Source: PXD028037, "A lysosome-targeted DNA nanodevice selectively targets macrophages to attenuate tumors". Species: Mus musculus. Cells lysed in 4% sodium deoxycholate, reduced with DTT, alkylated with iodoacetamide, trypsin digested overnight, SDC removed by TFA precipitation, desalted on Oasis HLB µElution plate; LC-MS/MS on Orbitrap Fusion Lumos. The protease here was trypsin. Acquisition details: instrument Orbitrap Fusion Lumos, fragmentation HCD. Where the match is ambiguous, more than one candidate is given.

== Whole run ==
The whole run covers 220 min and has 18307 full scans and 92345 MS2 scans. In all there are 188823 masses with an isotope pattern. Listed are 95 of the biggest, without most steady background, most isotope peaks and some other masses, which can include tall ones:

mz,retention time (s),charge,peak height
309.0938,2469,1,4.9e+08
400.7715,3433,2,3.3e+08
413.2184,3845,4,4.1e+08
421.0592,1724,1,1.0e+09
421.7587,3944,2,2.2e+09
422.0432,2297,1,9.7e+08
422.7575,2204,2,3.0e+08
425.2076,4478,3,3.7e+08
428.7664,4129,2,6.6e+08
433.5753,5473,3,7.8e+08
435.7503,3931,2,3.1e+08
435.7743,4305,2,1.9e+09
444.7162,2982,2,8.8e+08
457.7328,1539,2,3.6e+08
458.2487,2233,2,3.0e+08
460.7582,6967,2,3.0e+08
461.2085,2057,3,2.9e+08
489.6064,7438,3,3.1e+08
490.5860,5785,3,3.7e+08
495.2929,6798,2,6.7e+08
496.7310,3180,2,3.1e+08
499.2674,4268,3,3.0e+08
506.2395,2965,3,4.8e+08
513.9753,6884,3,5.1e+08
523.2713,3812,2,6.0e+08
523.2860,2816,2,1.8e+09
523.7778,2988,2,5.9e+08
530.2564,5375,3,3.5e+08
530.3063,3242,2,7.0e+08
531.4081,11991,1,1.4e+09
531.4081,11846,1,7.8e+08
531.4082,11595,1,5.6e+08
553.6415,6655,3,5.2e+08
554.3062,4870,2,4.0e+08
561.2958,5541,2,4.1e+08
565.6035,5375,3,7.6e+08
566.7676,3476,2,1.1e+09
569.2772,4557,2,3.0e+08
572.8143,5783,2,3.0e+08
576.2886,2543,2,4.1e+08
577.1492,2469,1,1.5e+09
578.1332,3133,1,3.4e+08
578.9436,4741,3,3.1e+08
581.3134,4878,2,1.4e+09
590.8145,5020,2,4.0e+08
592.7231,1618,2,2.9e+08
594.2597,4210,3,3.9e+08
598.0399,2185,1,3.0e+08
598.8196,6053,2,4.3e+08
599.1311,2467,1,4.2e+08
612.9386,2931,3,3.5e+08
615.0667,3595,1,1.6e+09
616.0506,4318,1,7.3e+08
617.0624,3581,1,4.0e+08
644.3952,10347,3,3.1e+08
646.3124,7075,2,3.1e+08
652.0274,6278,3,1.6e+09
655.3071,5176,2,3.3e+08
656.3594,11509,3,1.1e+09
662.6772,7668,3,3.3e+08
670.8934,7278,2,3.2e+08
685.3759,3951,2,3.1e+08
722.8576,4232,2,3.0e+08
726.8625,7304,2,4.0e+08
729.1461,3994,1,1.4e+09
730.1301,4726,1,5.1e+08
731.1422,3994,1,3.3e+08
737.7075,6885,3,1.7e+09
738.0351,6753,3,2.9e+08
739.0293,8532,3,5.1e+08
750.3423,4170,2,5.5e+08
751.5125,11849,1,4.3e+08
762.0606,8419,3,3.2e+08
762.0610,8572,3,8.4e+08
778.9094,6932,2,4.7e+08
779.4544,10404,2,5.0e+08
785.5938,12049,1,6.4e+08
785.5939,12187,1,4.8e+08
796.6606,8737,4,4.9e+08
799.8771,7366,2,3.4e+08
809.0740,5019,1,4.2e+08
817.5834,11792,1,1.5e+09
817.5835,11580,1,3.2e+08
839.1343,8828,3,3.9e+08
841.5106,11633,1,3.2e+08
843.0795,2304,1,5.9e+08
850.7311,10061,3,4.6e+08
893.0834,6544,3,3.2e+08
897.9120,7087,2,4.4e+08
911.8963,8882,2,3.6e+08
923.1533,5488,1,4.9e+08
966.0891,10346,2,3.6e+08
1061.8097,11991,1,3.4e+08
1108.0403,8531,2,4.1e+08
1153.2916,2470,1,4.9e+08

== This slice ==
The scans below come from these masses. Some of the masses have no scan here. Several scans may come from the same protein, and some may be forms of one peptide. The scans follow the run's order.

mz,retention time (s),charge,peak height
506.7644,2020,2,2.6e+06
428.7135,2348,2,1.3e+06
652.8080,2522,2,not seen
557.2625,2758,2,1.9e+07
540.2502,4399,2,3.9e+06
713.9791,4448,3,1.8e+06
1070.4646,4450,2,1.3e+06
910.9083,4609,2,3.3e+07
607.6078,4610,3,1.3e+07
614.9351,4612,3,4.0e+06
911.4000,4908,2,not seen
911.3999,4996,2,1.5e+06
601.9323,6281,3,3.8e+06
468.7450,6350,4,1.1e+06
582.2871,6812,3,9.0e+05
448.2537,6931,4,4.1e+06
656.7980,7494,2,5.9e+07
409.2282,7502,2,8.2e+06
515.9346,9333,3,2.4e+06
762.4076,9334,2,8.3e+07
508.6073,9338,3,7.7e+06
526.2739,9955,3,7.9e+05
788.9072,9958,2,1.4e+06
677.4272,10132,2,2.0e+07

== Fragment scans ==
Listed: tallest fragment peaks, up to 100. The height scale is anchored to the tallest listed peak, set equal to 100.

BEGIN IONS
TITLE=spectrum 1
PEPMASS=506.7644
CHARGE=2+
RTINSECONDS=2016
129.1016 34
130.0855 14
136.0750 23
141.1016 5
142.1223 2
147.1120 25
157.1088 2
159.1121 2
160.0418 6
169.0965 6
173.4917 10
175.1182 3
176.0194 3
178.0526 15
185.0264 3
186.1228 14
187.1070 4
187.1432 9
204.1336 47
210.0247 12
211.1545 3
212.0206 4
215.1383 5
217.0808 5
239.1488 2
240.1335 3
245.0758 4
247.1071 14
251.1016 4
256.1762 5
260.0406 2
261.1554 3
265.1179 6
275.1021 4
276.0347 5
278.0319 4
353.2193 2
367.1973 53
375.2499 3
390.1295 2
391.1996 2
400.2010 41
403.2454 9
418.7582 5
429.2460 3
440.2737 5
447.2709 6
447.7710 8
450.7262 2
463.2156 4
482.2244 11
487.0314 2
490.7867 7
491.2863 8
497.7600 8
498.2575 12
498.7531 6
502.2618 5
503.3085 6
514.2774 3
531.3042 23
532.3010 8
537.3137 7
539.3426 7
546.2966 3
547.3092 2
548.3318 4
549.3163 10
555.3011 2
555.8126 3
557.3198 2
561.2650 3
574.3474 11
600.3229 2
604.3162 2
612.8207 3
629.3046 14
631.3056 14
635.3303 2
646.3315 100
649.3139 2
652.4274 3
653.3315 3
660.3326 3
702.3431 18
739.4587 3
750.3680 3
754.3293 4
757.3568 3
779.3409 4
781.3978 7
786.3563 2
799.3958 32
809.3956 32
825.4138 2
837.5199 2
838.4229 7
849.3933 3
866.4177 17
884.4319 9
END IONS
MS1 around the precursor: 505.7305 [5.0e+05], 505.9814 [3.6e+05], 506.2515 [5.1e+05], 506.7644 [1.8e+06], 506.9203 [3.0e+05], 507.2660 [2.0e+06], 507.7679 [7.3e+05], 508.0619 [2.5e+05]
Candidates, best first:
1) RVFQN(+0.98)YGK - near certain
Source protein: Annexin A1 (Anxa1, P10107)
Assigned peaks: 129.1016 -> y1-H2O, 130.0855 -> y1-NH3, 136.0750 -> Y immonium, 147.1120 -> y1, 186.1228 -> y2-H2O, 187.1070 -> y2-NH3, 204.1336 -> y2, 239.1488 -> b2-NH3, 256.1762 -> b2, 367.1973 -> y3, 375.2499 -> a3, 403.2454 -> b3, 482.2244 -> y4, 497.7600 -> precursor-H2O++, 503.3085 -> a4, 514.2774 -> b4-NH3, 531.3042 -> b4, 629.3046 -> b5-NH3, 646.3315 -> b5, 757.3568 -> y6, 781.3978 -> a6, 809.3956 -> b6, 838.4229 -> a7, 849.3933 -> b7-NH3, 866.4177 -> b7

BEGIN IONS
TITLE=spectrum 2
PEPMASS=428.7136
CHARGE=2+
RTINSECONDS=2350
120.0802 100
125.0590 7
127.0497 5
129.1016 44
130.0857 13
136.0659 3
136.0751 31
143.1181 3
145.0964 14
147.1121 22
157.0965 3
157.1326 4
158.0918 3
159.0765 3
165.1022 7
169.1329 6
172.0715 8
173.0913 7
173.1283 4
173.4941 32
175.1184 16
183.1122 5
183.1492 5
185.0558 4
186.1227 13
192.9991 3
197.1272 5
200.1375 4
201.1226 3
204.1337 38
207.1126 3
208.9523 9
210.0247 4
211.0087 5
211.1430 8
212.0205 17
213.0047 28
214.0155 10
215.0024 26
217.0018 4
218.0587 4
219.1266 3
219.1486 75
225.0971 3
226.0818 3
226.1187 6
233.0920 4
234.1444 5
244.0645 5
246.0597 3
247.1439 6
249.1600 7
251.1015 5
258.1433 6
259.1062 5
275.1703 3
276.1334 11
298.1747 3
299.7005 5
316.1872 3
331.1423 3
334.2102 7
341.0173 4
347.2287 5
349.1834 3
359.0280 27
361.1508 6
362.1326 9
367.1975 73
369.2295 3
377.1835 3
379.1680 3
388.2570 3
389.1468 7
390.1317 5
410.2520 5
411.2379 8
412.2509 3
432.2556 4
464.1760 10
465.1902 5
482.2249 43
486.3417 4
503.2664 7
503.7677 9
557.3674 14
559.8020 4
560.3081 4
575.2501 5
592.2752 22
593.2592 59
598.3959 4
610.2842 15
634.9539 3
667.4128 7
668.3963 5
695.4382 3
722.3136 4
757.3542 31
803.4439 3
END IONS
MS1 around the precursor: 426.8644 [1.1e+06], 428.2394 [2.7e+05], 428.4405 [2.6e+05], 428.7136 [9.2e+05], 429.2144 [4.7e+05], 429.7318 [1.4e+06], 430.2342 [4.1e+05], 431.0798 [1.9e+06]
Against scan 1, the neutral mass is about 156.10 Da lighter. The peaks in common include scan 1's y1, y2, y3, y4 and y6. Moved by the same mass: scan 1's b3 to 247.1439 (b2 here).
Candidates, best first:
1) VFQN(+0.98)YGK - near certain
Source protein: Annexin A1 (Anxa1, P10107)
Assigned peaks: 120.0802 -> F immonium, 129.1016 -> y1-H2O, 130.0857 -> y1-NH3, 136.0751 -> Y immonium, 147.1121 -> y1, 186.1227 -> y2-H2O, 204.1337 -> y2, 219.1486 -> a2, 247.1439 -> b2, 276.1334 -> internal-FQ, 367.1975 -> y3, 464.1760 -> internal-QN(+0.98)YG, 482.2249 -> y4, 593.2592 -> y5-NH3, 610.2842 -> y5, 757.3542 -> y6

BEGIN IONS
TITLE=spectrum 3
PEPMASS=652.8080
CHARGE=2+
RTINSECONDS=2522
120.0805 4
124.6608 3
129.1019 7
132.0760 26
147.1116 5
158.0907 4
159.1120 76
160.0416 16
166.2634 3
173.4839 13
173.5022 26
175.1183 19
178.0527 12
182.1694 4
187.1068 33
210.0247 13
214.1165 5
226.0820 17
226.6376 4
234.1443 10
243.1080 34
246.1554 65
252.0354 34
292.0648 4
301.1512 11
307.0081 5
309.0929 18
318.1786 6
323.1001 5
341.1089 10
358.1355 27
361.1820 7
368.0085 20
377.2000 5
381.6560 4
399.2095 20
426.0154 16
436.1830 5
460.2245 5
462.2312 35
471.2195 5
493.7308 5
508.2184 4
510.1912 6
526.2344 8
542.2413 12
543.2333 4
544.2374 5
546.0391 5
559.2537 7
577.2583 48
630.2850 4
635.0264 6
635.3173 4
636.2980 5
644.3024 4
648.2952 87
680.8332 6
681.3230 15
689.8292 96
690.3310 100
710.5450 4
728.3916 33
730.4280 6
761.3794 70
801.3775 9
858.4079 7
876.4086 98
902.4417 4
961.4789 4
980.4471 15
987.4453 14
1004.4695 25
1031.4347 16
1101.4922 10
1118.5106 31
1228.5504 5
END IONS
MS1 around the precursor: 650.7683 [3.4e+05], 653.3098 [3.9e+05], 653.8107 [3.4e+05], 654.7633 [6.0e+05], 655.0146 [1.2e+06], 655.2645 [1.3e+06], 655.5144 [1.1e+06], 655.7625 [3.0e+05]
Candidates, best first:
1) SVNQDLADTDAR - near certain
Source protein: Annexin A1 (Anxa1, P10107)
Assigned peaks: 158.0907 -> y1-NH3, 159.1120 -> a2, 175.1183 -> y1, 187.1068 -> b2, 243.1080 -> internal-NQ, 246.1554 -> y2, 301.1512 -> b3, 358.1355 -> internal-NQD, 361.1820 -> y3, 462.2312 -> y4, 471.2195 -> internal-NQDL, 493.7308 -> y9-H2O++, 544.2374 -> b5, 559.2537 -> y5-H2O, 577.2583 -> y5, 630.2850 -> y6-H2O, 644.3024 -> precursor-NH3++, 648.2952 -> y6, 761.3794 -> y7, 876.4086 -> y8, 987.4453 -> y9-NH3, 1004.4695 -> y9, 1101.4922 -> y10-NH3, 1118.5106 -> y10

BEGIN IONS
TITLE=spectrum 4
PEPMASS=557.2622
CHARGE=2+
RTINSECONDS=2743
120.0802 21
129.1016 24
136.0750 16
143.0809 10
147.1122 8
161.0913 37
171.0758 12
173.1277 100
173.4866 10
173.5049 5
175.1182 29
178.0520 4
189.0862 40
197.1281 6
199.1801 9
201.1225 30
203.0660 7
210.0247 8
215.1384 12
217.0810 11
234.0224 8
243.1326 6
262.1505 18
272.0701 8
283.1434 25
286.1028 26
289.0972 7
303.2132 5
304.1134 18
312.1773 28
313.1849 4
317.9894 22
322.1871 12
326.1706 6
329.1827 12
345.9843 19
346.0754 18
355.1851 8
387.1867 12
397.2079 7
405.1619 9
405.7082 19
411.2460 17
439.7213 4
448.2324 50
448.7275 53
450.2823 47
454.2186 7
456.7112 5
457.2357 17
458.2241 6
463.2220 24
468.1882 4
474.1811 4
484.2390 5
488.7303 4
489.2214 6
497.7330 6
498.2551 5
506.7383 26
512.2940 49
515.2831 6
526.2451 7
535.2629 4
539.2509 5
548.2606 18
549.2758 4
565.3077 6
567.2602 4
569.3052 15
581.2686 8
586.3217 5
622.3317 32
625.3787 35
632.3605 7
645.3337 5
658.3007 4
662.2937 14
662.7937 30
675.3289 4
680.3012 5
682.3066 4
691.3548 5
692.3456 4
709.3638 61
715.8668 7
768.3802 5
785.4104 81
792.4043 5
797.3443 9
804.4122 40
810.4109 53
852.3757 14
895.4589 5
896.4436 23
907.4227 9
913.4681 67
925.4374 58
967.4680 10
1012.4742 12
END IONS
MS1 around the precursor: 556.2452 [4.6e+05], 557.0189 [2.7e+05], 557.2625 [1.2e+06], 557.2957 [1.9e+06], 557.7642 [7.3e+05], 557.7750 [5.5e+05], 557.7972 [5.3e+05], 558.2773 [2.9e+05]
Candidates, best first:
1) TSDTSGDFRK - near certain
Source protein: Annexin A1 (Anxa1, P10107)
Assigned peaks: 120.0802 -> F immonium, 129.1016 -> y1-H2O, 147.1122 -> y1, 161.0913 -> a2, 171.0758 -> b2-H2O, 189.0862 -> b2, 286.1028 -> b3-H2O, 303.2132 -> y2, 304.1134 -> b3, 355.1851 -> y6++, 405.1619 -> b4, 405.7082 -> y7++, 450.2823 -> y3, 454.2186 -> y8-H2O++, 463.2220 -> y8++, 474.1811 -> b5-H2O, 497.7330 -> y9-H2O++, 506.7383 -> y9++, 548.2606 -> precursor-H2O++, 565.3077 -> y4, 622.3317 -> y5, 691.3548 -> y6-H2O, 709.3638 -> y6, 792.4043 -> y7-H2O, 810.4109 -> y7, 907.4227 -> y8-H2O, 925.4374 -> y8, 1012.4742 -> y9

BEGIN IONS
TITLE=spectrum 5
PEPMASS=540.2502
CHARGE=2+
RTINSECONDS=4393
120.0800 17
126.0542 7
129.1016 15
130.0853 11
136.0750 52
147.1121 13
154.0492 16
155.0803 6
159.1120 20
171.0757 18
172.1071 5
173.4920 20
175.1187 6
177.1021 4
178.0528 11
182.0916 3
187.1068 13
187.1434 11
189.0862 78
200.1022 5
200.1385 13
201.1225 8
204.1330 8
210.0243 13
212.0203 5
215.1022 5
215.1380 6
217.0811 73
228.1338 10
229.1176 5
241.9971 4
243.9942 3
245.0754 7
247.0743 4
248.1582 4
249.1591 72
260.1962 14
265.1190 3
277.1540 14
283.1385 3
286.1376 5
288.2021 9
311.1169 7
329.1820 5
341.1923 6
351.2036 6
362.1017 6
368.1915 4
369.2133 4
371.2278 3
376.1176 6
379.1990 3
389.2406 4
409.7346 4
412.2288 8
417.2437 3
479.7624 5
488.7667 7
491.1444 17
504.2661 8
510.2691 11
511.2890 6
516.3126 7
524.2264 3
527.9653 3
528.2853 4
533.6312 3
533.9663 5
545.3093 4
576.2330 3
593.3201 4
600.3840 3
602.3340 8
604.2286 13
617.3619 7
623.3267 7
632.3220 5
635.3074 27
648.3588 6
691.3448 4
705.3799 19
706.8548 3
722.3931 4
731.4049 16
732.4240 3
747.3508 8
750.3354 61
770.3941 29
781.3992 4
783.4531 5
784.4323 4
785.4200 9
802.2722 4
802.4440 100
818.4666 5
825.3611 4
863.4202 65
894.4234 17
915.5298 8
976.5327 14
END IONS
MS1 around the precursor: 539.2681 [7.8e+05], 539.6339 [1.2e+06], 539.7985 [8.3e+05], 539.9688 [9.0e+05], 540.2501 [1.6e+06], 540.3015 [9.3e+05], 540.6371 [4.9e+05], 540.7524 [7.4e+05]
Candidates, best first:
1) SEIDMN(+0.98)EIK - near certain
Source protein: Annexin A1 (Anxa1, P10107)
Assigned peaks: 129.1016 -> y1-H2O, 130.0853 -> y1-NH3, 147.1121 -> y1, 189.0862 -> a2, 217.0811 -> b2, 260.1962 -> y2, 362.1017 -> internal-DMN(+0.98), 371.2278 -> y3-H2O, 376.1176 -> internal-MN(+0.98)E, 389.2406 -> y3, 491.1444 -> internal-DMN(+0.98)E, 504.2661 -> y4, 576.2330 -> b5, 635.3074 -> y5, 750.3354 -> y6, 863.4202 -> y7

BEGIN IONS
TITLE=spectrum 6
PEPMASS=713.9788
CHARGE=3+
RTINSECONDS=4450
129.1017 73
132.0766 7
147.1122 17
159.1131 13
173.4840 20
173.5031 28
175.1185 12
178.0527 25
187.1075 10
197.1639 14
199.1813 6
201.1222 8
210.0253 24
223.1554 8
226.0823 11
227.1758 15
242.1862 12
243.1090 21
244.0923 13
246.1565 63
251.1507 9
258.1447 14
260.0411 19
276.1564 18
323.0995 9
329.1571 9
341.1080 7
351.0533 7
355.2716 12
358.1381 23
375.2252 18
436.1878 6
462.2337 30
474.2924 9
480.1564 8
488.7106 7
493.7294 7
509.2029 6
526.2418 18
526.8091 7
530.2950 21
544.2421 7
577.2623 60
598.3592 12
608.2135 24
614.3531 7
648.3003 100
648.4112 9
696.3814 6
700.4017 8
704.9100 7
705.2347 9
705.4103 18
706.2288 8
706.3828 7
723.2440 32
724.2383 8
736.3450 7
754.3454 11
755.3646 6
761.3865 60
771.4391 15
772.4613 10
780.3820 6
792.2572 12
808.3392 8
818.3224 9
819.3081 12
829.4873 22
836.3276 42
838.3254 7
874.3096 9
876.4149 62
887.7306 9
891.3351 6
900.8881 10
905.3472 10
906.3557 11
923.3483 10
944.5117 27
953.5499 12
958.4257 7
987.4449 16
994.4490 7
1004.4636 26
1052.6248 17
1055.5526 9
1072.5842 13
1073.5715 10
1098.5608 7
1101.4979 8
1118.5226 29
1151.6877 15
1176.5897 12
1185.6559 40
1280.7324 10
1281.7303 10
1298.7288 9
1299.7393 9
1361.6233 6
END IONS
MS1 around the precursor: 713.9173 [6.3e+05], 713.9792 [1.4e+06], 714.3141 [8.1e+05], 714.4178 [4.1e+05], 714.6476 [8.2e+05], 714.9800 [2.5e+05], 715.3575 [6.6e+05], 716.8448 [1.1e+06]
Compared with scan 3, the neutral mass is about 835.31 Da heavier. The peaks in common include scan 3's y2, y4, y5, y6, y7, y8, y9 and y10.
Candidates, best first:
1) GDRC(+47.98)QDLSVNQDLADTDAR - very likely
Source protein: Annexin A1 (Anxa1, P10107)
Assigned peaks: 175.1185 -> y1, 246.1565 -> y2, 329.1571 -> b3, 358.1381 -> internal-NQD, 462.2337 -> y4, 480.1564 -> b4, 493.7294 -> y9-H2O++, 577.2623 -> y5, 608.2135 -> b5, 648.3003 -> y6, 705.2347 -> b6-H2O, 723.2440 -> b6, 761.3865 -> y7, 818.3224 -> b7-H2O, 819.3081 -> b7-NH3, 836.3276 -> b7, 876.4149 -> y8, 905.3472 -> b8-H2O, 906.3557 -> b8-H2O isotope, 923.3483 -> b8, 987.4449 -> y9-NH3, 1004.4636 -> y9, 1101.4979 -> y10-NH3, 1118.5226 -> y10

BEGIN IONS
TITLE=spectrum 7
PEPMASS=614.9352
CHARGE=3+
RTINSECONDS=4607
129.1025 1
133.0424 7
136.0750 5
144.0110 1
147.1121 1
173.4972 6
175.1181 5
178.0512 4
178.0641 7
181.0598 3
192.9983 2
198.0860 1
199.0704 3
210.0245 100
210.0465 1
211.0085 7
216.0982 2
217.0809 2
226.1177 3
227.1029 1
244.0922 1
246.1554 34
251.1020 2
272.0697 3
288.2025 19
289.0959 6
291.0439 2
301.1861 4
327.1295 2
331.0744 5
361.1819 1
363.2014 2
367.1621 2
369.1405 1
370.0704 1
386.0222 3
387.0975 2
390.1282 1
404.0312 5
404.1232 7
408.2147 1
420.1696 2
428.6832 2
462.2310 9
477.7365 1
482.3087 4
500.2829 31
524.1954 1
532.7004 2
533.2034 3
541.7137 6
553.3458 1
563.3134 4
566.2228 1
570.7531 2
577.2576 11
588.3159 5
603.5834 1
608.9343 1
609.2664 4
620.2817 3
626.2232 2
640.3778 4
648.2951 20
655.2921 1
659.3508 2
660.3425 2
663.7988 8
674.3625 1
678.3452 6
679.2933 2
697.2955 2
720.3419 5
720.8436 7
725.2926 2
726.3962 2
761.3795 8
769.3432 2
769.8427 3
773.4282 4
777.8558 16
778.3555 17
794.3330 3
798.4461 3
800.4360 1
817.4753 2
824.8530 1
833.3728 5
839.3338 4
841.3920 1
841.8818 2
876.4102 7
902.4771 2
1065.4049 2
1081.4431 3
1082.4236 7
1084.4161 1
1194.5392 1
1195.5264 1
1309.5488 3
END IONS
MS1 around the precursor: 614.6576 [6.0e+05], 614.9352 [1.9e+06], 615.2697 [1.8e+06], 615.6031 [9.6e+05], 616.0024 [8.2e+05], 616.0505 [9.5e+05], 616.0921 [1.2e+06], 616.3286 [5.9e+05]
Candidates, best first: no reliable match

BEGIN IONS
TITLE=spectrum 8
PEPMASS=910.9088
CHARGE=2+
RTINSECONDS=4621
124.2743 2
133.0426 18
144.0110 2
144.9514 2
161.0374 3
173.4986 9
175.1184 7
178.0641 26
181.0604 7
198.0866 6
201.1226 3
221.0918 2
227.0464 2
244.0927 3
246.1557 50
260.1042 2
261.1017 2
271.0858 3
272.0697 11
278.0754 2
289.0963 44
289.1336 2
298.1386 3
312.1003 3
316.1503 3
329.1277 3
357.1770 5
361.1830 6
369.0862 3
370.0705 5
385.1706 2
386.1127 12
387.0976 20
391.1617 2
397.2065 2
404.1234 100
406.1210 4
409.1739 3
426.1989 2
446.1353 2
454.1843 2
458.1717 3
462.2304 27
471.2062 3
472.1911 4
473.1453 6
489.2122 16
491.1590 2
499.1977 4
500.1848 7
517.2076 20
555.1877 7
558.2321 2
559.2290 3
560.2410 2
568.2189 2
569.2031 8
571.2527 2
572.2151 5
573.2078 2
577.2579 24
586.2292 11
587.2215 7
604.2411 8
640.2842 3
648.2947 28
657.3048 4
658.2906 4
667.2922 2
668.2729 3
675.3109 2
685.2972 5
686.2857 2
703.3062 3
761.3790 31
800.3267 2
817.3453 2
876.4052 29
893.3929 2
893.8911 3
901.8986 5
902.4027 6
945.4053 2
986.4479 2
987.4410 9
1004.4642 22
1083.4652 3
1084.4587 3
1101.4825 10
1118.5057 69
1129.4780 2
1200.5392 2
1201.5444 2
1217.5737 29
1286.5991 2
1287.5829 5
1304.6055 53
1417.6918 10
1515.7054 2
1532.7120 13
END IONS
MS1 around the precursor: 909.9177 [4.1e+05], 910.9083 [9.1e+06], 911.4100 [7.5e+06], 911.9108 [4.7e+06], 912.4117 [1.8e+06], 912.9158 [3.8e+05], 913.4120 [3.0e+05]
Relative to scan 3, the neutral mass is about 516.20 Da heavier. Shared peaks include that scan's y3, y4, y5, y6, y7, y8, y9 and y10. Shifted by that mass: scan 3's b2 to 703.3062 (b6 here), b3 to 817.3453 (b7 here).
Candidates, best first:
1) C(+57.02)QDLSVNQDLADTDAR - near certain
Source protein: Annexin A1 (Anxa1, P10107)
Assigned peaks: 133.0426 -> a1, 175.1184 -> y1, 201.1226 -> internal-LS, 244.0927 -> internal-QD, 246.1557 -> y2, 261.1017 -> a2, 271.0858 -> b2-H2O, 272.0697 -> b2-NH3, 289.0963 -> b2, 298.1386 -> internal-DLS-H2O, 316.1503 -> internal-DLS, 357.1770 -> internal-QDL, 361.1830 -> y3, 386.1127 -> b3-H2O, 387.0976 -> b3-NH3, 404.1234 -> b3, 462.2304 -> y4, 489.2122 -> a4, 499.1977 -> b4-H2O, 500.1848 -> b4-NH3, 517.2076 -> b4, 577.2579 -> y5, 586.2292 -> b5-H2O, 604.2411 -> b5, 648.2947 -> y6, 675.3109 -> a6, 685.2972 -> b6-H2O, 686.2857 -> b6-NH3, 703.3062 -> b6, 761.3790 -> y7, 800.3267 -> b7-NH3, 817.3453 -> b7, 876.4052 -> y8, 901.8986 -> precursor-H2O++, 902.4027 -> precursor-H2O++ isotope, 945.4053 -> b8, 986.4479 -> y9-H2O, 987.4410 -> y9-NH3, 1004.4642 -> y9, 1101.4825 -> y10-NH3, 1118.5057 -> y10, 1200.5392 -> y11-NH3, 1201.5444 -> y11-NH3 isotope, 1217.5737 -> y11, 1286.5991 -> y12-H2O, 1287.5829 -> y12-NH3, 1304.6055 -> y12, 1417.6918 -> y13, 1532.7120 -> y14

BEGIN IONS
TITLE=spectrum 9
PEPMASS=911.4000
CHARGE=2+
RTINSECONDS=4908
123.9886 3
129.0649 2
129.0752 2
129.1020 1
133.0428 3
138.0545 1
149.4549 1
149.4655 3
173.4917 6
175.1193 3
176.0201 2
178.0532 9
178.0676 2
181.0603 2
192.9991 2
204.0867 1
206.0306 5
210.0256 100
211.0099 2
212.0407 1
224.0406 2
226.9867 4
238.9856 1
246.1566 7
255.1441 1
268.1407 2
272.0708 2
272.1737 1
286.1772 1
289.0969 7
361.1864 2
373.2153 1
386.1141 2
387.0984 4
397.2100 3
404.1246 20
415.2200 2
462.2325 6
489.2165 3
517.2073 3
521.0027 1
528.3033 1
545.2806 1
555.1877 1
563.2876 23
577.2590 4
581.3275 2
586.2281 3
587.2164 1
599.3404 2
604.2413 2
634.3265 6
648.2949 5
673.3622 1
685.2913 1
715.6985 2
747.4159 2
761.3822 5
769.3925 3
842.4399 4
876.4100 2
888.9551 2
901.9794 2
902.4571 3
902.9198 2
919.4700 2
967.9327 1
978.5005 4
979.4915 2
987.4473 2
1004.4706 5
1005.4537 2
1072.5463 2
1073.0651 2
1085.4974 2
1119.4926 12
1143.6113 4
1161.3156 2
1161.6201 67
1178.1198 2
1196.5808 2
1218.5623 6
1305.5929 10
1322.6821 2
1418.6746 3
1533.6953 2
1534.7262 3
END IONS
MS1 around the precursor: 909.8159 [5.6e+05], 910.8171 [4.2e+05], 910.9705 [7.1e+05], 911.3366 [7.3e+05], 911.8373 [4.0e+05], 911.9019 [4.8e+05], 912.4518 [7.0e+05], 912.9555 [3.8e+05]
Compared with scan 8, this peptide measures about 0.98 Da heavier. Recurring here: scan 8's y2, y3, y4, y5, y6, y7, y8 and y9. Moved by the same mass: scan 8's y10 to 1119.4926, y11 to 1218.5623, y12 to 1305.5929, y13 to 1418.6746, y14 to 1533.6953.
Candidates, best first:
1) C(+57.02)QDLSVN(+0.98)QDLADTDAR - very likely
Source protein: Annexin A1 (Anxa1, P10107)
Assigned peaks: 133.0428 -> a1, 175.1193 -> y1, 246.1566 -> y2, 272.0708 -> b2-NH3, 289.0969 -> b2, 361.1864 -> y3, 386.1141 -> b3-H2O, 387.0984 -> b3-NH3, 404.1246 -> b3, 415.2200 -> internal-DLSV, 462.2325 -> y4, 489.2165 -> a4, 517.2073 -> b4, 577.2590 -> y5, 586.2281 -> b5-H2O, 587.2164 -> b5-NH3, 604.2413 -> b5, 648.2949 -> y6, 761.3822 -> y7, 876.4100 -> y8, 987.4473 -> y9-NH3, 1004.4706 -> y9, 1119.4926 -> y10, 1218.5623 -> y11, 1305.5929 -> y12, 1418.6746 -> y13, 1533.6953 -> y14

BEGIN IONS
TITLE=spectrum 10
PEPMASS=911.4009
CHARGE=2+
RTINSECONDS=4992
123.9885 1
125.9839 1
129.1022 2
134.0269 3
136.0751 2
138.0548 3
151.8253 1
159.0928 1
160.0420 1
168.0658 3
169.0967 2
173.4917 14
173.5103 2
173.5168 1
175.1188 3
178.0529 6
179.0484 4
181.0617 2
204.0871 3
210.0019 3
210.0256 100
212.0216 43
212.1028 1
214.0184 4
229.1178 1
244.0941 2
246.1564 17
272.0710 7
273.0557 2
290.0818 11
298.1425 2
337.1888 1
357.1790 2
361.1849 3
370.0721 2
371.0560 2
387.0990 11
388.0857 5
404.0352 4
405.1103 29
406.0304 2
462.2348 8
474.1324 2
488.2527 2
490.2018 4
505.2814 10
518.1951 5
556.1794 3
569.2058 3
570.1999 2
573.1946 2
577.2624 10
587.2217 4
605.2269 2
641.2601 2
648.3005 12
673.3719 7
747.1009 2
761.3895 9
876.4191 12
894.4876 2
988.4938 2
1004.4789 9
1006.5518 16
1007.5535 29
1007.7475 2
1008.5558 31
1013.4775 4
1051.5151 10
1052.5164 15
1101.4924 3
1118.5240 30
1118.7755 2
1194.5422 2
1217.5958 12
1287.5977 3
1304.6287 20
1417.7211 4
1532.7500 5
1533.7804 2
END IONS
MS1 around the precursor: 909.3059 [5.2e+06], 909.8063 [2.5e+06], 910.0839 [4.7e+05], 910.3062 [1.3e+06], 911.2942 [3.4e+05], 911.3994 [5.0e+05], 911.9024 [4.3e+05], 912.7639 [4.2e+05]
Same precursor as scan 9. A modification may sit on another residue here, which would move the fragments between the two sites. Recurring here: that scan's y2, y3, y4, y5, y6, y7, y8 and y9.
Candidates, best first:
1) C(+57.02)Q(+0.98)DLSVNQDLADTDAR - near certain
Source protein: Annexin A1 (Anxa1, P10107)
Assigned peaks: 175.1188 -> y1, 246.1564 -> y2, 272.0710 -> b2-H2O, 273.0557 -> b2-NH3, 290.0818 -> b2, 357.1790 -> internal-QDL, 361.1849 -> y3, 387.0990 -> b3-H2O, 388.0857 -> b3-NH3, 405.1103 -> b3, 462.2348 -> y4, 490.2018 -> a4, 518.1951 -> b4, 577.2624 -> y5, 587.2217 -> b5-H2O, 605.2269 -> b5, 648.3005 -> y6, 761.3895 -> y7, 876.4191 -> y8, 1004.4789 -> y9, 1101.4924 -> y10-NH3, 1118.5240 -> y10, 1217.5958 -> y11, 1287.5977 -> y12-NH3, 1304.6287 -> y12, 1417.7211 -> y13, 1532.7500 -> y14

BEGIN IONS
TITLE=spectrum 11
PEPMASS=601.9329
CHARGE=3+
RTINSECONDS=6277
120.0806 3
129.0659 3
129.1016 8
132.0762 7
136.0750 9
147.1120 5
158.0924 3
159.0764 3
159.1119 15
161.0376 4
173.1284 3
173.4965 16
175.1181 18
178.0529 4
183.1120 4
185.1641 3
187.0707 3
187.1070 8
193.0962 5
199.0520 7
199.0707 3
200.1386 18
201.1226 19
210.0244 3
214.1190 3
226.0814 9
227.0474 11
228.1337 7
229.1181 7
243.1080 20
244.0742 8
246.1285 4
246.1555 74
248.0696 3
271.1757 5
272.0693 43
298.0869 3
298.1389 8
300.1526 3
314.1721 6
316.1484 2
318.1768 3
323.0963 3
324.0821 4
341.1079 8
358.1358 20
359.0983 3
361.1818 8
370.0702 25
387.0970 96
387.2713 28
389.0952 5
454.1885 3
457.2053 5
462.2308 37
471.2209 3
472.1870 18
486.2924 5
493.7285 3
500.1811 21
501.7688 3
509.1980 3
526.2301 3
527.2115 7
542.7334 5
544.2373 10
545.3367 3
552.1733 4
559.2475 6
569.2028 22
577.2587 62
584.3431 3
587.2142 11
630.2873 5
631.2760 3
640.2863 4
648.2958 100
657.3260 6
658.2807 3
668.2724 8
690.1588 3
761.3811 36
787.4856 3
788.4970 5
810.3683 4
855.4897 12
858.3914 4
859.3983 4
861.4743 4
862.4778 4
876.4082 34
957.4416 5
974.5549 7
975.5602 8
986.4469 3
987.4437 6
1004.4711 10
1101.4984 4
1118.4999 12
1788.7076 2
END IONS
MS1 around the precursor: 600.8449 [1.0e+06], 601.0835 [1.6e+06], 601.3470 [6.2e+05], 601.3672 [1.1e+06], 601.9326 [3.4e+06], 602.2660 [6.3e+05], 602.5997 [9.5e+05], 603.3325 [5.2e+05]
Compared with scan 8, this peptide measures about 17.03 Da lighter. Shared peaks include scan 8's y3, y4, y5, y6, y7, y8, y9 and y10. Moved by the same mass: scan 8's b2 to 272.0693, b3 to 387.0970, b4 to 500.1811, b5 to 587.2142.
Candidates, best first:
1) C(+57.02)Q(-17.03)DLSVNQDLADTDAR - likely
Source protein: Annexin A1 (Anxa1, P10107), if the peptide is right
Assigned peaks: 158.0924 -> y1-NH3, 159.0764 -> internal-AD-CO, 159.1119 -> internal-SV-CO, 173.1284 -> internal-LS-CO, 175.1181 -> y1, 183.1120 -> internal-LS-H2O, 187.0707 -> internal-AD, 187.1070 -> internal-SV, 201.1226 -> internal-LS, 214.1190 -> internal-VN, 229.1181 -> internal-DL, 243.1080 -> internal-NQ, 244.0742 -> a2, 246.1555 -> y2, 272.0693 -> b2, 298.1389 -> internal-DLS-H2O, 316.1484 -> internal-DLS, 358.1358 -> internal-NQD, 359.0983 -> a3, 361.1818 -> y3, 370.0702 -> b3-NH3, 387.0970 -> b3, 457.2053 -> internal-VNQD, 462.2308 -> y4, 471.2209 -> internal-NQDL, 472.1870 -> a4, 493.7285 -> y9-H2O++, 500.1811 -> b4, 559.2475 -> y5-H2O, 569.2028 -> b5-H2O, 577.2587 -> y5, 587.2142 -> b5, 630.2873 -> y6-H2O, 631.2760 -> y6-NH3, 648.2958 -> y6, 668.2724 -> b6-H2O, 761.3811 -> y7, 858.3914 -> y8-H2O, 876.4082 -> y8, 986.4469 -> y9-H2O, 987.4437 -> y9-NH3, 1004.4711 -> y9, 1101.4984 -> y10-NH3, 1118.4999 -> y10

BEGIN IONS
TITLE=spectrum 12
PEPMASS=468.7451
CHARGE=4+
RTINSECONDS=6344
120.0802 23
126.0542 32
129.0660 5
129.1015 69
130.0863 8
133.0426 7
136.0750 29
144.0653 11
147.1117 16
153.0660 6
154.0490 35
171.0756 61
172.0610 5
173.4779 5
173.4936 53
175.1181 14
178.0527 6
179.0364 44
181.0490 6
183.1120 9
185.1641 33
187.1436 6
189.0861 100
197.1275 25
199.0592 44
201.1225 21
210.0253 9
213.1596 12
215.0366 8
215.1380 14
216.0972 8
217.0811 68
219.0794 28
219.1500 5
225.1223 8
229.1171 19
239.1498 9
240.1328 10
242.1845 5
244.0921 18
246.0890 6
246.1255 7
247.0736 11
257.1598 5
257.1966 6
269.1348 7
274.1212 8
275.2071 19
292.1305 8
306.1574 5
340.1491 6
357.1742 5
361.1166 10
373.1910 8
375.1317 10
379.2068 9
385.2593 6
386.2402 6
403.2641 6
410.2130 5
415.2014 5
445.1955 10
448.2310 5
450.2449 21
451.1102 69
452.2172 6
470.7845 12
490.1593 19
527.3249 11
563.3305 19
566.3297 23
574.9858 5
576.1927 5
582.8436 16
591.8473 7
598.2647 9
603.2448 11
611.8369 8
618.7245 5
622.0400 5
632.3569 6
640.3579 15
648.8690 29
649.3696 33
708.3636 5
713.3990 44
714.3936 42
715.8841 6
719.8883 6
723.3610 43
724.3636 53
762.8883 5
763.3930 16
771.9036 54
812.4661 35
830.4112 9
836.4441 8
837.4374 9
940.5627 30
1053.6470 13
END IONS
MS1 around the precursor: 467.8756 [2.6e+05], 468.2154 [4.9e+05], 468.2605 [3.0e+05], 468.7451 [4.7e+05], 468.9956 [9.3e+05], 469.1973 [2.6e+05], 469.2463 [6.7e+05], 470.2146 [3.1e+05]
Candidates, best first:
1) SEIDMNEIKVFYQKK - near certain
Source protein: Annexin A1 (Anxa1, P10107)
Assigned peaks: 120.0802 -> F immonium, 129.1015 -> y1-H2O, 130.0863 -> y1-NH3, 136.0750 -> Y immonium, 147.1117 -> y1, 189.0861 -> a2, 217.0811 -> b2, 257.1966 -> y2-H2O, 275.2071 -> y2, 357.1742 -> internal-NEI, 361.1166 -> internal-DMN, 375.1317 -> internal-MNE, 386.2402 -> y3-NH3, 403.2641 -> y3, 445.1955 -> b4, 470.7845 -> y7++, 490.1593 -> internal-DMNE, 527.3249 -> y8++, 566.3297 -> y4, 582.8436 -> y9-H2O++, 591.8473 -> y9++, 640.3579 -> y10-NH3++, 648.8690 -> y10++, 649.3696 -> y10++ isotope, 713.3990 -> y5, 714.3936 -> y11++, 763.3930 -> y12-NH3++, 771.9036 -> y12++, 812.4661 -> y6, 940.5627 -> y7, 1053.6470 -> y8
Probably co-isolated: VLC(+57.02)LAGFR (2+), giving 175.1181 -> y1, 213.1596 -> b2, 373.1910 -> b3, 379.2068 -> y3, 450.2449 -> y4, 563.3305 -> y5, 723.3610 -> y6, 836.4441 -> y7

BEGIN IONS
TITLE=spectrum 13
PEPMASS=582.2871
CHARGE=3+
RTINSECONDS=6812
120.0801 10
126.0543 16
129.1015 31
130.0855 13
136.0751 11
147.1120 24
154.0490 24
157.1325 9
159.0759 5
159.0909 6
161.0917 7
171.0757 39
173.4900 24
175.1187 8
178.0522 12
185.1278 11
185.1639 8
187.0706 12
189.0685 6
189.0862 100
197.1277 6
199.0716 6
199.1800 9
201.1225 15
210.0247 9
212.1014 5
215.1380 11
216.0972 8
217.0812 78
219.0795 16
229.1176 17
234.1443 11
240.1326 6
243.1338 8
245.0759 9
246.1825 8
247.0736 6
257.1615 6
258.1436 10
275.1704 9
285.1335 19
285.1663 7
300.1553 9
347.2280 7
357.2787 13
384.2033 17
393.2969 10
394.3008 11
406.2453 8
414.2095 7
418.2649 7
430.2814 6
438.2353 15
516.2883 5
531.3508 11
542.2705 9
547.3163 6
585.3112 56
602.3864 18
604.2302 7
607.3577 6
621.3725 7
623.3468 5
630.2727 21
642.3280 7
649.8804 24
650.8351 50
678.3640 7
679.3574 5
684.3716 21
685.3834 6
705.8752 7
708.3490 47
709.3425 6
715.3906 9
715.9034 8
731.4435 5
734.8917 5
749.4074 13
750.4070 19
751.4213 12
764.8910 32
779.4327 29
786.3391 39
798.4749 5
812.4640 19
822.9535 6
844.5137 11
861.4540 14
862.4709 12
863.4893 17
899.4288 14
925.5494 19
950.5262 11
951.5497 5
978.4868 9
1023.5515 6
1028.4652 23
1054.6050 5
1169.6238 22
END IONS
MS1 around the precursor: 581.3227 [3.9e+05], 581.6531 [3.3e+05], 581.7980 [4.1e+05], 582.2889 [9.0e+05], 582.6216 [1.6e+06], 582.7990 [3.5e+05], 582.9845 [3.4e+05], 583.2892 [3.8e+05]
Against scan 5, the neutral mass is about 665.35 Da heavier. Shared peaks include that scan's b2 and y1. Moved by the same mass: scan 5's y2 to 925.5494 (y7 here), y3 to 1054.6050 (y8 here), y4 to 1169.6238 (y9 here).
Candidates, best first:
1) SEIDMN(+0.98)EIKVFYQK - near certain
Source protein: Annexin A1 (Anxa1, P10107)
Assigned peaks: 120.0801 -> F immonium, 129.1015 -> y1-H2O, 130.0855 -> y1-NH3, 136.0751 -> Y immonium, 147.1120 -> y1, 189.0862 -> a2, 199.0716 -> b2-H2O, 217.0812 -> b2, 257.1615 -> y2-H2O, 258.1436 -> y2-NH3, 275.1704 -> y2, 438.2353 -> y3, 585.3112 -> y4, 642.3280 -> y10-NH3++, 650.8351 -> y10++, 684.3716 -> y5, 708.3490 -> y11++, 764.8910 -> y12++, 812.4640 -> y6, 925.5494 -> y7, 1054.6050 -> y8, 1169.6238 -> y9

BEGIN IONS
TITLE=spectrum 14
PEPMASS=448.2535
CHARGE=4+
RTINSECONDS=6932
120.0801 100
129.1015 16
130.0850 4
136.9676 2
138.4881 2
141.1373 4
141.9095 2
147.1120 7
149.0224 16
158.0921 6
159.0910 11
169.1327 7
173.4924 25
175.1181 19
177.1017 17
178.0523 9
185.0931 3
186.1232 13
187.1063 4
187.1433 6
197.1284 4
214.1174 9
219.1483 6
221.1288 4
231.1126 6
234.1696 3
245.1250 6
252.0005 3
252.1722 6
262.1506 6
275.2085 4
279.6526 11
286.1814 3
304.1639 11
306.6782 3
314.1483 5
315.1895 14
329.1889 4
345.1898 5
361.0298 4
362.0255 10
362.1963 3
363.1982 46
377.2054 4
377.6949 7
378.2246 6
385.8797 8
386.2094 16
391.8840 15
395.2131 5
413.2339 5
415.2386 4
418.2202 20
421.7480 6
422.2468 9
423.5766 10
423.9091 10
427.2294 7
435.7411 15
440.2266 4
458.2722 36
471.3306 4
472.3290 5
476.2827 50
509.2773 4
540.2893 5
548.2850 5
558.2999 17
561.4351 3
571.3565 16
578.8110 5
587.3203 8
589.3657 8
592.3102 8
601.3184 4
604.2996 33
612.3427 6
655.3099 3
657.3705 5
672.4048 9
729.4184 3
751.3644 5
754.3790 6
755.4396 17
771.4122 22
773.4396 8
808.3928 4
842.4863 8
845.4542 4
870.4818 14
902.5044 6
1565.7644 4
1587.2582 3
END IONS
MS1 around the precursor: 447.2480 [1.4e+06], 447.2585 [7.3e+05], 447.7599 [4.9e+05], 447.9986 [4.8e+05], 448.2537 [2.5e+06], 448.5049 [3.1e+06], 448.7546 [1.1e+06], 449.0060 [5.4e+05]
Candidates, best first:
1) RKGTDVNVFTT(-18.01)ILTSR - likely
2) RKGTDVNVFT(-18.01)TILTSR - long shot
Localization is not certain.
Source protein: Annexin A1 (Anxa1, P10107)
Assigned peaks, taking the likeliest candidate: 120.0801 -> F immonium, 158.0921 -> y1-NH3, 169.1327 -> internal-T(-18.01)I-CO, 175.1181 -> y1, 185.0931 -> internal-TT(-18.01), 186.1232 -> internal-KG, 197.1284 -> internal-T(-18.01)I, 214.1174 -> internal-VN, 245.1250 -> y2-NH3, 262.1506 -> y2, 279.6526 -> b5++, 286.1814 -> y5-H2O++, 329.1889 -> b6++, 345.1898 -> y3-H2O, 363.1982 -> y3, 377.2054 -> b7-H2O++, 377.6949 -> b7-NH3++, 378.2246 -> y7-H2O++, 386.2094 -> b7++, 427.2294 -> b8-NH3++, 435.7411 -> b8++, 458.2722 -> y4-H2O, 476.2827 -> y4, 509.2773 -> b9++, 540.2893 -> b5-H2O, 558.2999 -> b5, 571.3565 -> y5-H2O, 589.3657 -> y5, 592.3102 -> b11-H2O++, 601.3184 -> b11++, 657.3705 -> b6, 672.4048 -> y6, 754.3790 -> b7-NH3, 755.4396 -> y7-H2O, 771.4122 -> b7, 842.4863 -> a8, 870.4818 -> b8, 902.5044 -> y8-H2O

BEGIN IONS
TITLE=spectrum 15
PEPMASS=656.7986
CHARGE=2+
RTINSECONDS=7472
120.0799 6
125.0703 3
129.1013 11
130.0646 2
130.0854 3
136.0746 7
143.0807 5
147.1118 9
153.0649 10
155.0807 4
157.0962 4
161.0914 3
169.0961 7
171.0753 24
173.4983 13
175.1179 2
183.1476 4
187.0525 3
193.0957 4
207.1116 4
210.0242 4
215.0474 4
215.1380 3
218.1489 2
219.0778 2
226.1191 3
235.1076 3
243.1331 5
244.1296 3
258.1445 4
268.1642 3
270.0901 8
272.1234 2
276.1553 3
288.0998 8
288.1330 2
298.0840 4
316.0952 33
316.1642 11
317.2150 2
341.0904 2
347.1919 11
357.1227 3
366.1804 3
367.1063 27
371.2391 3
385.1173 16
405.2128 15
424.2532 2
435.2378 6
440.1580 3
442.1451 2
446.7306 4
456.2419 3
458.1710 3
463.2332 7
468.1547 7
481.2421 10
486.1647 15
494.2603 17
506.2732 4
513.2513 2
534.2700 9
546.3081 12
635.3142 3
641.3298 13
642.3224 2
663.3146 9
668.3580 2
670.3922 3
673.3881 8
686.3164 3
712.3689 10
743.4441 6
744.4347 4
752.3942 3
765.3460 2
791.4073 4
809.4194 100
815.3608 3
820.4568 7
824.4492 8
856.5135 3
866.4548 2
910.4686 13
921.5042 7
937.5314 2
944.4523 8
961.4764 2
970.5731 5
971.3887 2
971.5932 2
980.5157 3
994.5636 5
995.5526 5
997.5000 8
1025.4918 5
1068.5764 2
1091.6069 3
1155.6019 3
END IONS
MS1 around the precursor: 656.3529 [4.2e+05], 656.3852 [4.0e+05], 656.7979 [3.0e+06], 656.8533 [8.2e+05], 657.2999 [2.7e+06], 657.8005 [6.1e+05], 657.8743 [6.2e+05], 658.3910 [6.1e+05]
Candidates, best first:
1) C(+39.99)ATSTPAFFAEK - likely
Source protein: Annexin A1 (Anxa1, P10107), if the peptide is right
Assigned peaks: 120.0799 -> F immonium, 129.1013 -> y1-H2O, 130.0854 -> y1-NH3, 147.1118 -> y1, 169.0961 -> internal-PA, 187.0525 -> a2, 215.0474 -> b2, 258.1445 -> y2-H2O, 276.1553 -> y2, 288.0998 -> a3, 298.0840 -> b3-H2O, 316.0952 -> b3, 316.1642 -> internal-PAF, 347.1919 -> y3, 366.1804 -> internal-AFF, 385.1173 -> b4-H2O, 405.2128 -> y7++, 446.7306 -> y8-H2O++, 463.2332 -> internal-PAFF, 486.1647 -> b5-H2O, 494.2603 -> y4, 534.2700 -> internal-PAFFA, 641.3298 -> y5, 663.3146 -> internal-PAFFAE, 712.3689 -> y6, 791.4073 -> y7-H2O, 809.4194 -> y7, 910.4686 -> y8, 997.5000 -> y9

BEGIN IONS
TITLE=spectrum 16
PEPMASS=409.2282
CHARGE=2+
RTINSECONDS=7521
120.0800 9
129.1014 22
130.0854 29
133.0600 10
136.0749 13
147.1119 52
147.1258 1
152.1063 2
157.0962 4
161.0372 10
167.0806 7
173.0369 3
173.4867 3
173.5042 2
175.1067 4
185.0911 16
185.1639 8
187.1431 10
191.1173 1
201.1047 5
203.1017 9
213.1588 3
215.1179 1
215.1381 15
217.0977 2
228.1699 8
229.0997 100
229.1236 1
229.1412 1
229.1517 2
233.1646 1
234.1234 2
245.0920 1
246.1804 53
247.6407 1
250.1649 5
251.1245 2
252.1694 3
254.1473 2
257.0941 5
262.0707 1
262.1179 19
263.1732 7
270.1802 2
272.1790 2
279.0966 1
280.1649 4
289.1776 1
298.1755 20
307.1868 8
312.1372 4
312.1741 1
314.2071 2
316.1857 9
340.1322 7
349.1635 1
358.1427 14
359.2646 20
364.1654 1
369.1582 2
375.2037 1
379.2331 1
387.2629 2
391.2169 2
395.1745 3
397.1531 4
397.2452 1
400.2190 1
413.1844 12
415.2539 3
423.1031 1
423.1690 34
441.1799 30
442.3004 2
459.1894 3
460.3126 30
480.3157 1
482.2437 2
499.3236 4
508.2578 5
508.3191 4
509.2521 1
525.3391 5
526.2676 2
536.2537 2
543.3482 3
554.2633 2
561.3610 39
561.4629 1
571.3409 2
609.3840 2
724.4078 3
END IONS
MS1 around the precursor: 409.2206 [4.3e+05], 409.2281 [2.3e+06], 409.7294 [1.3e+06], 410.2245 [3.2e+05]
Candidates, best first:
1) C(+39.99)LTTIVK - likely
Source protein: Annexin A1 (Anxa1, P10107), if the peptide is right
Assigned peaks: 129.1014 -> y1-H2O, 130.0854 -> y1-NH3, 147.1119 -> y1, 175.1067 -> internal-TT-CO, 185.0911 -> internal-TT-H2O, 185.1639 -> internal-IV-CO, 187.1431 -> internal-LT-CO, 203.1017 -> internal-TT, 213.1588 -> internal-IV, 215.1381 -> internal-LT, 228.1699 -> y2-H2O, 229.0997 -> a2, 229.1517 -> y2-NH3, 246.1804 -> y2, 257.0941 -> b2, 272.1790 -> y5-H2O++, 298.1755 -> internal-LTT-H2O, 314.2071 -> internal-TIV, 316.1857 -> internal-LTT, 340.1322 -> b3-H2O, 358.1427 -> b3, 359.2646 -> y3, 400.2190 -> precursor-H2O++, 415.2539 -> internal-TTIV, 441.1799 -> b4-H2O, 442.3004 -> y4-H2O, 459.1894 -> b4, 460.3126 -> y4, 543.3482 -> y5-H2O, 554.2633 -> b5-H2O, 561.3610 -> y5

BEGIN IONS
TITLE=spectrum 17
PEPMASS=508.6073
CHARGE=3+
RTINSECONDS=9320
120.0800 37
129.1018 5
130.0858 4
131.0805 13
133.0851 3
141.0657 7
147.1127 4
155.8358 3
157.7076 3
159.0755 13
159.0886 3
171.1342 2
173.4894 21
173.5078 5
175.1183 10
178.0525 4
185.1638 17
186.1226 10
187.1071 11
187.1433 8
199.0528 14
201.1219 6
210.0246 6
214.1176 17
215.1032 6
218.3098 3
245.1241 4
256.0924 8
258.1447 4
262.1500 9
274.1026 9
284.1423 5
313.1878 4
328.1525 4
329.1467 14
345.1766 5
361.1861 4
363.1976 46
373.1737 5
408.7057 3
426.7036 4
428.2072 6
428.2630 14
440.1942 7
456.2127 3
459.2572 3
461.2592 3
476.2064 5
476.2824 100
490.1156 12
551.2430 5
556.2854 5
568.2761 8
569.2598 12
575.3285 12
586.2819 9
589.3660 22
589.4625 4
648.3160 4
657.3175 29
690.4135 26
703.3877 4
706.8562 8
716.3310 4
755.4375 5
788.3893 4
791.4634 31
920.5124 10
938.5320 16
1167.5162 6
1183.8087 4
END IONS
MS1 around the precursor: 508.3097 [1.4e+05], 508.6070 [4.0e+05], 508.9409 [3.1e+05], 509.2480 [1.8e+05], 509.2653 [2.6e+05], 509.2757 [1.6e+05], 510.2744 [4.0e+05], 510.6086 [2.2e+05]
Candidates, best first:
1) GTDVNVFTTILTSR - near certain
Source protein: Annexin A1 (Anxa1, P10107)
Assigned peaks: 120.0800 -> F immonium, 131.0805 -> a2, 141.0657 -> b2-H2O, 159.0755 -> b2, 175.1183 -> y1, 186.1226 -> internal-VN-CO, 187.1071 -> internal-DV-CO, 214.1176 -> internal-VN, 215.1032 -> internal-DV, 245.1241 -> y2-NH3, 256.0924 -> b3-H2O, 262.1500 -> y2, 274.1026 -> b3, 313.1878 -> internal-VNV, 329.1467 -> internal-DVN, 345.1766 -> a4, 361.1861 -> internal-NVF, 363.1976 -> y3, 373.1737 -> b4, 459.2572 -> y4-NH3, 461.2592 -> y8-NH3++, 476.2824 -> y4, 568.2761 -> b6-H2O, 569.2598 -> b6-NH3, 586.2819 -> b6, 589.3660 -> y5, 690.4135 -> y6, 716.3310 -> b7-NH3, 791.4634 -> y7, 920.5124 -> y8-H2O, 938.5320 -> y8

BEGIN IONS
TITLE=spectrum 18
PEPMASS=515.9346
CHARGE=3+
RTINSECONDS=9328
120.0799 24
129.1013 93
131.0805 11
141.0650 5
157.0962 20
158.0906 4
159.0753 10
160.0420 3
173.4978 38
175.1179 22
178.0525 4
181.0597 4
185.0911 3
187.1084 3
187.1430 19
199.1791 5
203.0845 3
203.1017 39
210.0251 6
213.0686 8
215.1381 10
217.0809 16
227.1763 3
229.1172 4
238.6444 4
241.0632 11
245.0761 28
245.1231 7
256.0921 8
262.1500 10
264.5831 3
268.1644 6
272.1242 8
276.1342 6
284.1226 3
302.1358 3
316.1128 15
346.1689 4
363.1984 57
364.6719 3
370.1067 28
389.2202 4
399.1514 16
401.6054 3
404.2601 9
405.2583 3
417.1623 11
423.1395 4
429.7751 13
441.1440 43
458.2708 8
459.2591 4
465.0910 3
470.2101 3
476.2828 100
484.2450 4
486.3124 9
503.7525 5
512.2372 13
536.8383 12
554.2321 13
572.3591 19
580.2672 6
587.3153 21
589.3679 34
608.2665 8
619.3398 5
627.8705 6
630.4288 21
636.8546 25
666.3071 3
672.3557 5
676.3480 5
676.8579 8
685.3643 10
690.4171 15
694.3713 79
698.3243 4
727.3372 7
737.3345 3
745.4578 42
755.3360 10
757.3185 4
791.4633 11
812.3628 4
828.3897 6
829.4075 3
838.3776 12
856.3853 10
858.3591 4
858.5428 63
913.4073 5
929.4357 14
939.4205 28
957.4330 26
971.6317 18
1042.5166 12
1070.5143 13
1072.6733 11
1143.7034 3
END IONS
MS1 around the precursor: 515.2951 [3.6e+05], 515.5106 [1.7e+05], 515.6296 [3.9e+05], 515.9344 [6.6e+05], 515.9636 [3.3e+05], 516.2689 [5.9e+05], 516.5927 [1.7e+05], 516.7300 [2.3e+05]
Candidates, best first: no reliable match

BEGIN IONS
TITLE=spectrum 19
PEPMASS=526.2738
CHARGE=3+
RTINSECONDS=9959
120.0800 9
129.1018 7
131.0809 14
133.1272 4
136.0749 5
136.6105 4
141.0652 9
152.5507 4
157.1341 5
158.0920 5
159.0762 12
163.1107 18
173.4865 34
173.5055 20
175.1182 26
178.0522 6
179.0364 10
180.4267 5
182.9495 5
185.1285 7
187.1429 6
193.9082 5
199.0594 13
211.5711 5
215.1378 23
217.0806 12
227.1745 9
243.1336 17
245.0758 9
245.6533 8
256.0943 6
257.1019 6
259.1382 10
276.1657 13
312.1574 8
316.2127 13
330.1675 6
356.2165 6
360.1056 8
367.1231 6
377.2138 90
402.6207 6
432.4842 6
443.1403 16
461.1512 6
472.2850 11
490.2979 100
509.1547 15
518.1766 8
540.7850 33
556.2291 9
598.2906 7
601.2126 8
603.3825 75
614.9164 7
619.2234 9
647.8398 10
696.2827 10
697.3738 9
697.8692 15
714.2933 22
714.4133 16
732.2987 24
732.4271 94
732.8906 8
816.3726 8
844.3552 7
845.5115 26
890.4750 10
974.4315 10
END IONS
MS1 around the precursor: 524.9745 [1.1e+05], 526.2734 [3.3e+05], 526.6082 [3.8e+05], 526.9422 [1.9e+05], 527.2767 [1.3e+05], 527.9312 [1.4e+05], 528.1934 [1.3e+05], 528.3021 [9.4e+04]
Candidates, best first:
1) GTDEDTLIEILTTR - near certain
Source protein: Annexin A1 (Anxa1, P10107)
Assigned peaks: 131.0809 -> a2, 141.0652 -> b2-H2O, 158.0920 -> y1-NH3, 159.0762 -> b2, 175.1182 -> y1, 187.1429 -> internal-TL-CO, 215.1378 -> internal-TL, 217.0806 -> internal-TD, 227.1745 -> internal-LI, 243.1336 -> internal-IE, 245.0758 -> internal-DE, 245.6533 -> y4++, 256.0943 -> b3-H2O, 259.1382 -> y2-NH3, 276.1657 -> y2, 312.1574 -> internal-DTL-H2O, 330.1675 -> internal-DTL, 356.2165 -> internal-LIE, 360.1056 -> internal-DED, 377.2138 -> y3, 461.1512 -> internal-TDED, 472.2850 -> y4-H2O, 490.2979 -> y4, 518.1766 -> b5, 601.2126 -> b6-H2O, 603.3825 -> y5, 619.2234 -> b6, 714.2933 -> b7-H2O, 714.4133 -> y6-H2O, 732.2987 -> b7, 732.4271 -> y6, 845.5115 -> y7, 974.4315 -> b9

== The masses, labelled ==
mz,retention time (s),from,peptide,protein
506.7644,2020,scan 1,RVFQN(+0.98)YGK,Anxa1
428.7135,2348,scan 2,VFQN(+0.98)YGK,Anxa1
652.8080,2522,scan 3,SVNQDLADTDAR,Anxa1
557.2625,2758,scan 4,TSDTSGDFRK,Anxa1
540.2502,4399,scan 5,SEIDMN(+0.98)EIK,Anxa1
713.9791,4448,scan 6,GDRC(+47.98)QDLSVNQDLADTDAR,Anxa1
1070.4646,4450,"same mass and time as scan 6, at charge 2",GDRC(+47.98)QDLSVNQDLADTDAR,Anxa1
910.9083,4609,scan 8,C(+57.02)QDLSVNQDLADTDAR,Anxa1
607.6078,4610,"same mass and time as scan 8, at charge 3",C(+57.02)QDLSVNQDLADTDAR,Anxa1
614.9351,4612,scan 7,unlabelled,-
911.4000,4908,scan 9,C(+57.02)QDLSVN(+0.98)QDLADTDAR,Anxa1
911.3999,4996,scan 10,C(+57.02)Q(+0.98)DLSVNQDLADTDAR,Anxa1
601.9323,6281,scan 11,C(+57.02)Q(-17.03)DLSVNQDLADTDAR (uncertain),"Anxa1, if the peptide is right"
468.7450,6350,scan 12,SEIDMNEIKVFYQKK,Anxa1
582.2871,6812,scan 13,SEIDMN(+0.98)EIKVFYQK,Anxa1
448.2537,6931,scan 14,RKGTDVNVFTT(-18.01)ILTSR (site uncertain),Anxa1
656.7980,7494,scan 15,C(+39.99)ATSTPAFFAEK (uncertain),"Anxa1, if the peptide is right"
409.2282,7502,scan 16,C(+39.99)LTTIVK (uncertain),"Anxa1, if the peptide is right"
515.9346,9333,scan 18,unlabelled,-
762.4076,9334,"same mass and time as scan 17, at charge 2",GTDVNVFTTILTSR,Anxa1
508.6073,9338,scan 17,GTDVNVFTTILTSR,Anxa1
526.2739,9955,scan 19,GTDEDTLIEILTTR,Anxa1
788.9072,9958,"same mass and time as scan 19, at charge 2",GTDEDTLIEILTTR,Anxa1
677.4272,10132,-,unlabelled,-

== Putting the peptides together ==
- Scans 1, 2, 3, 4, 5, 6, 8, 9, 10, 12, 13, 14, 17 and 19: 12 peptides of Annexin A1 (Anxa1, P10107). These scans cover residues 131-144, 169-178, 186-204, 213-228, 235-242 and 304-318 of its 346 residues. Scans 11, 15 and 16 may belong here too.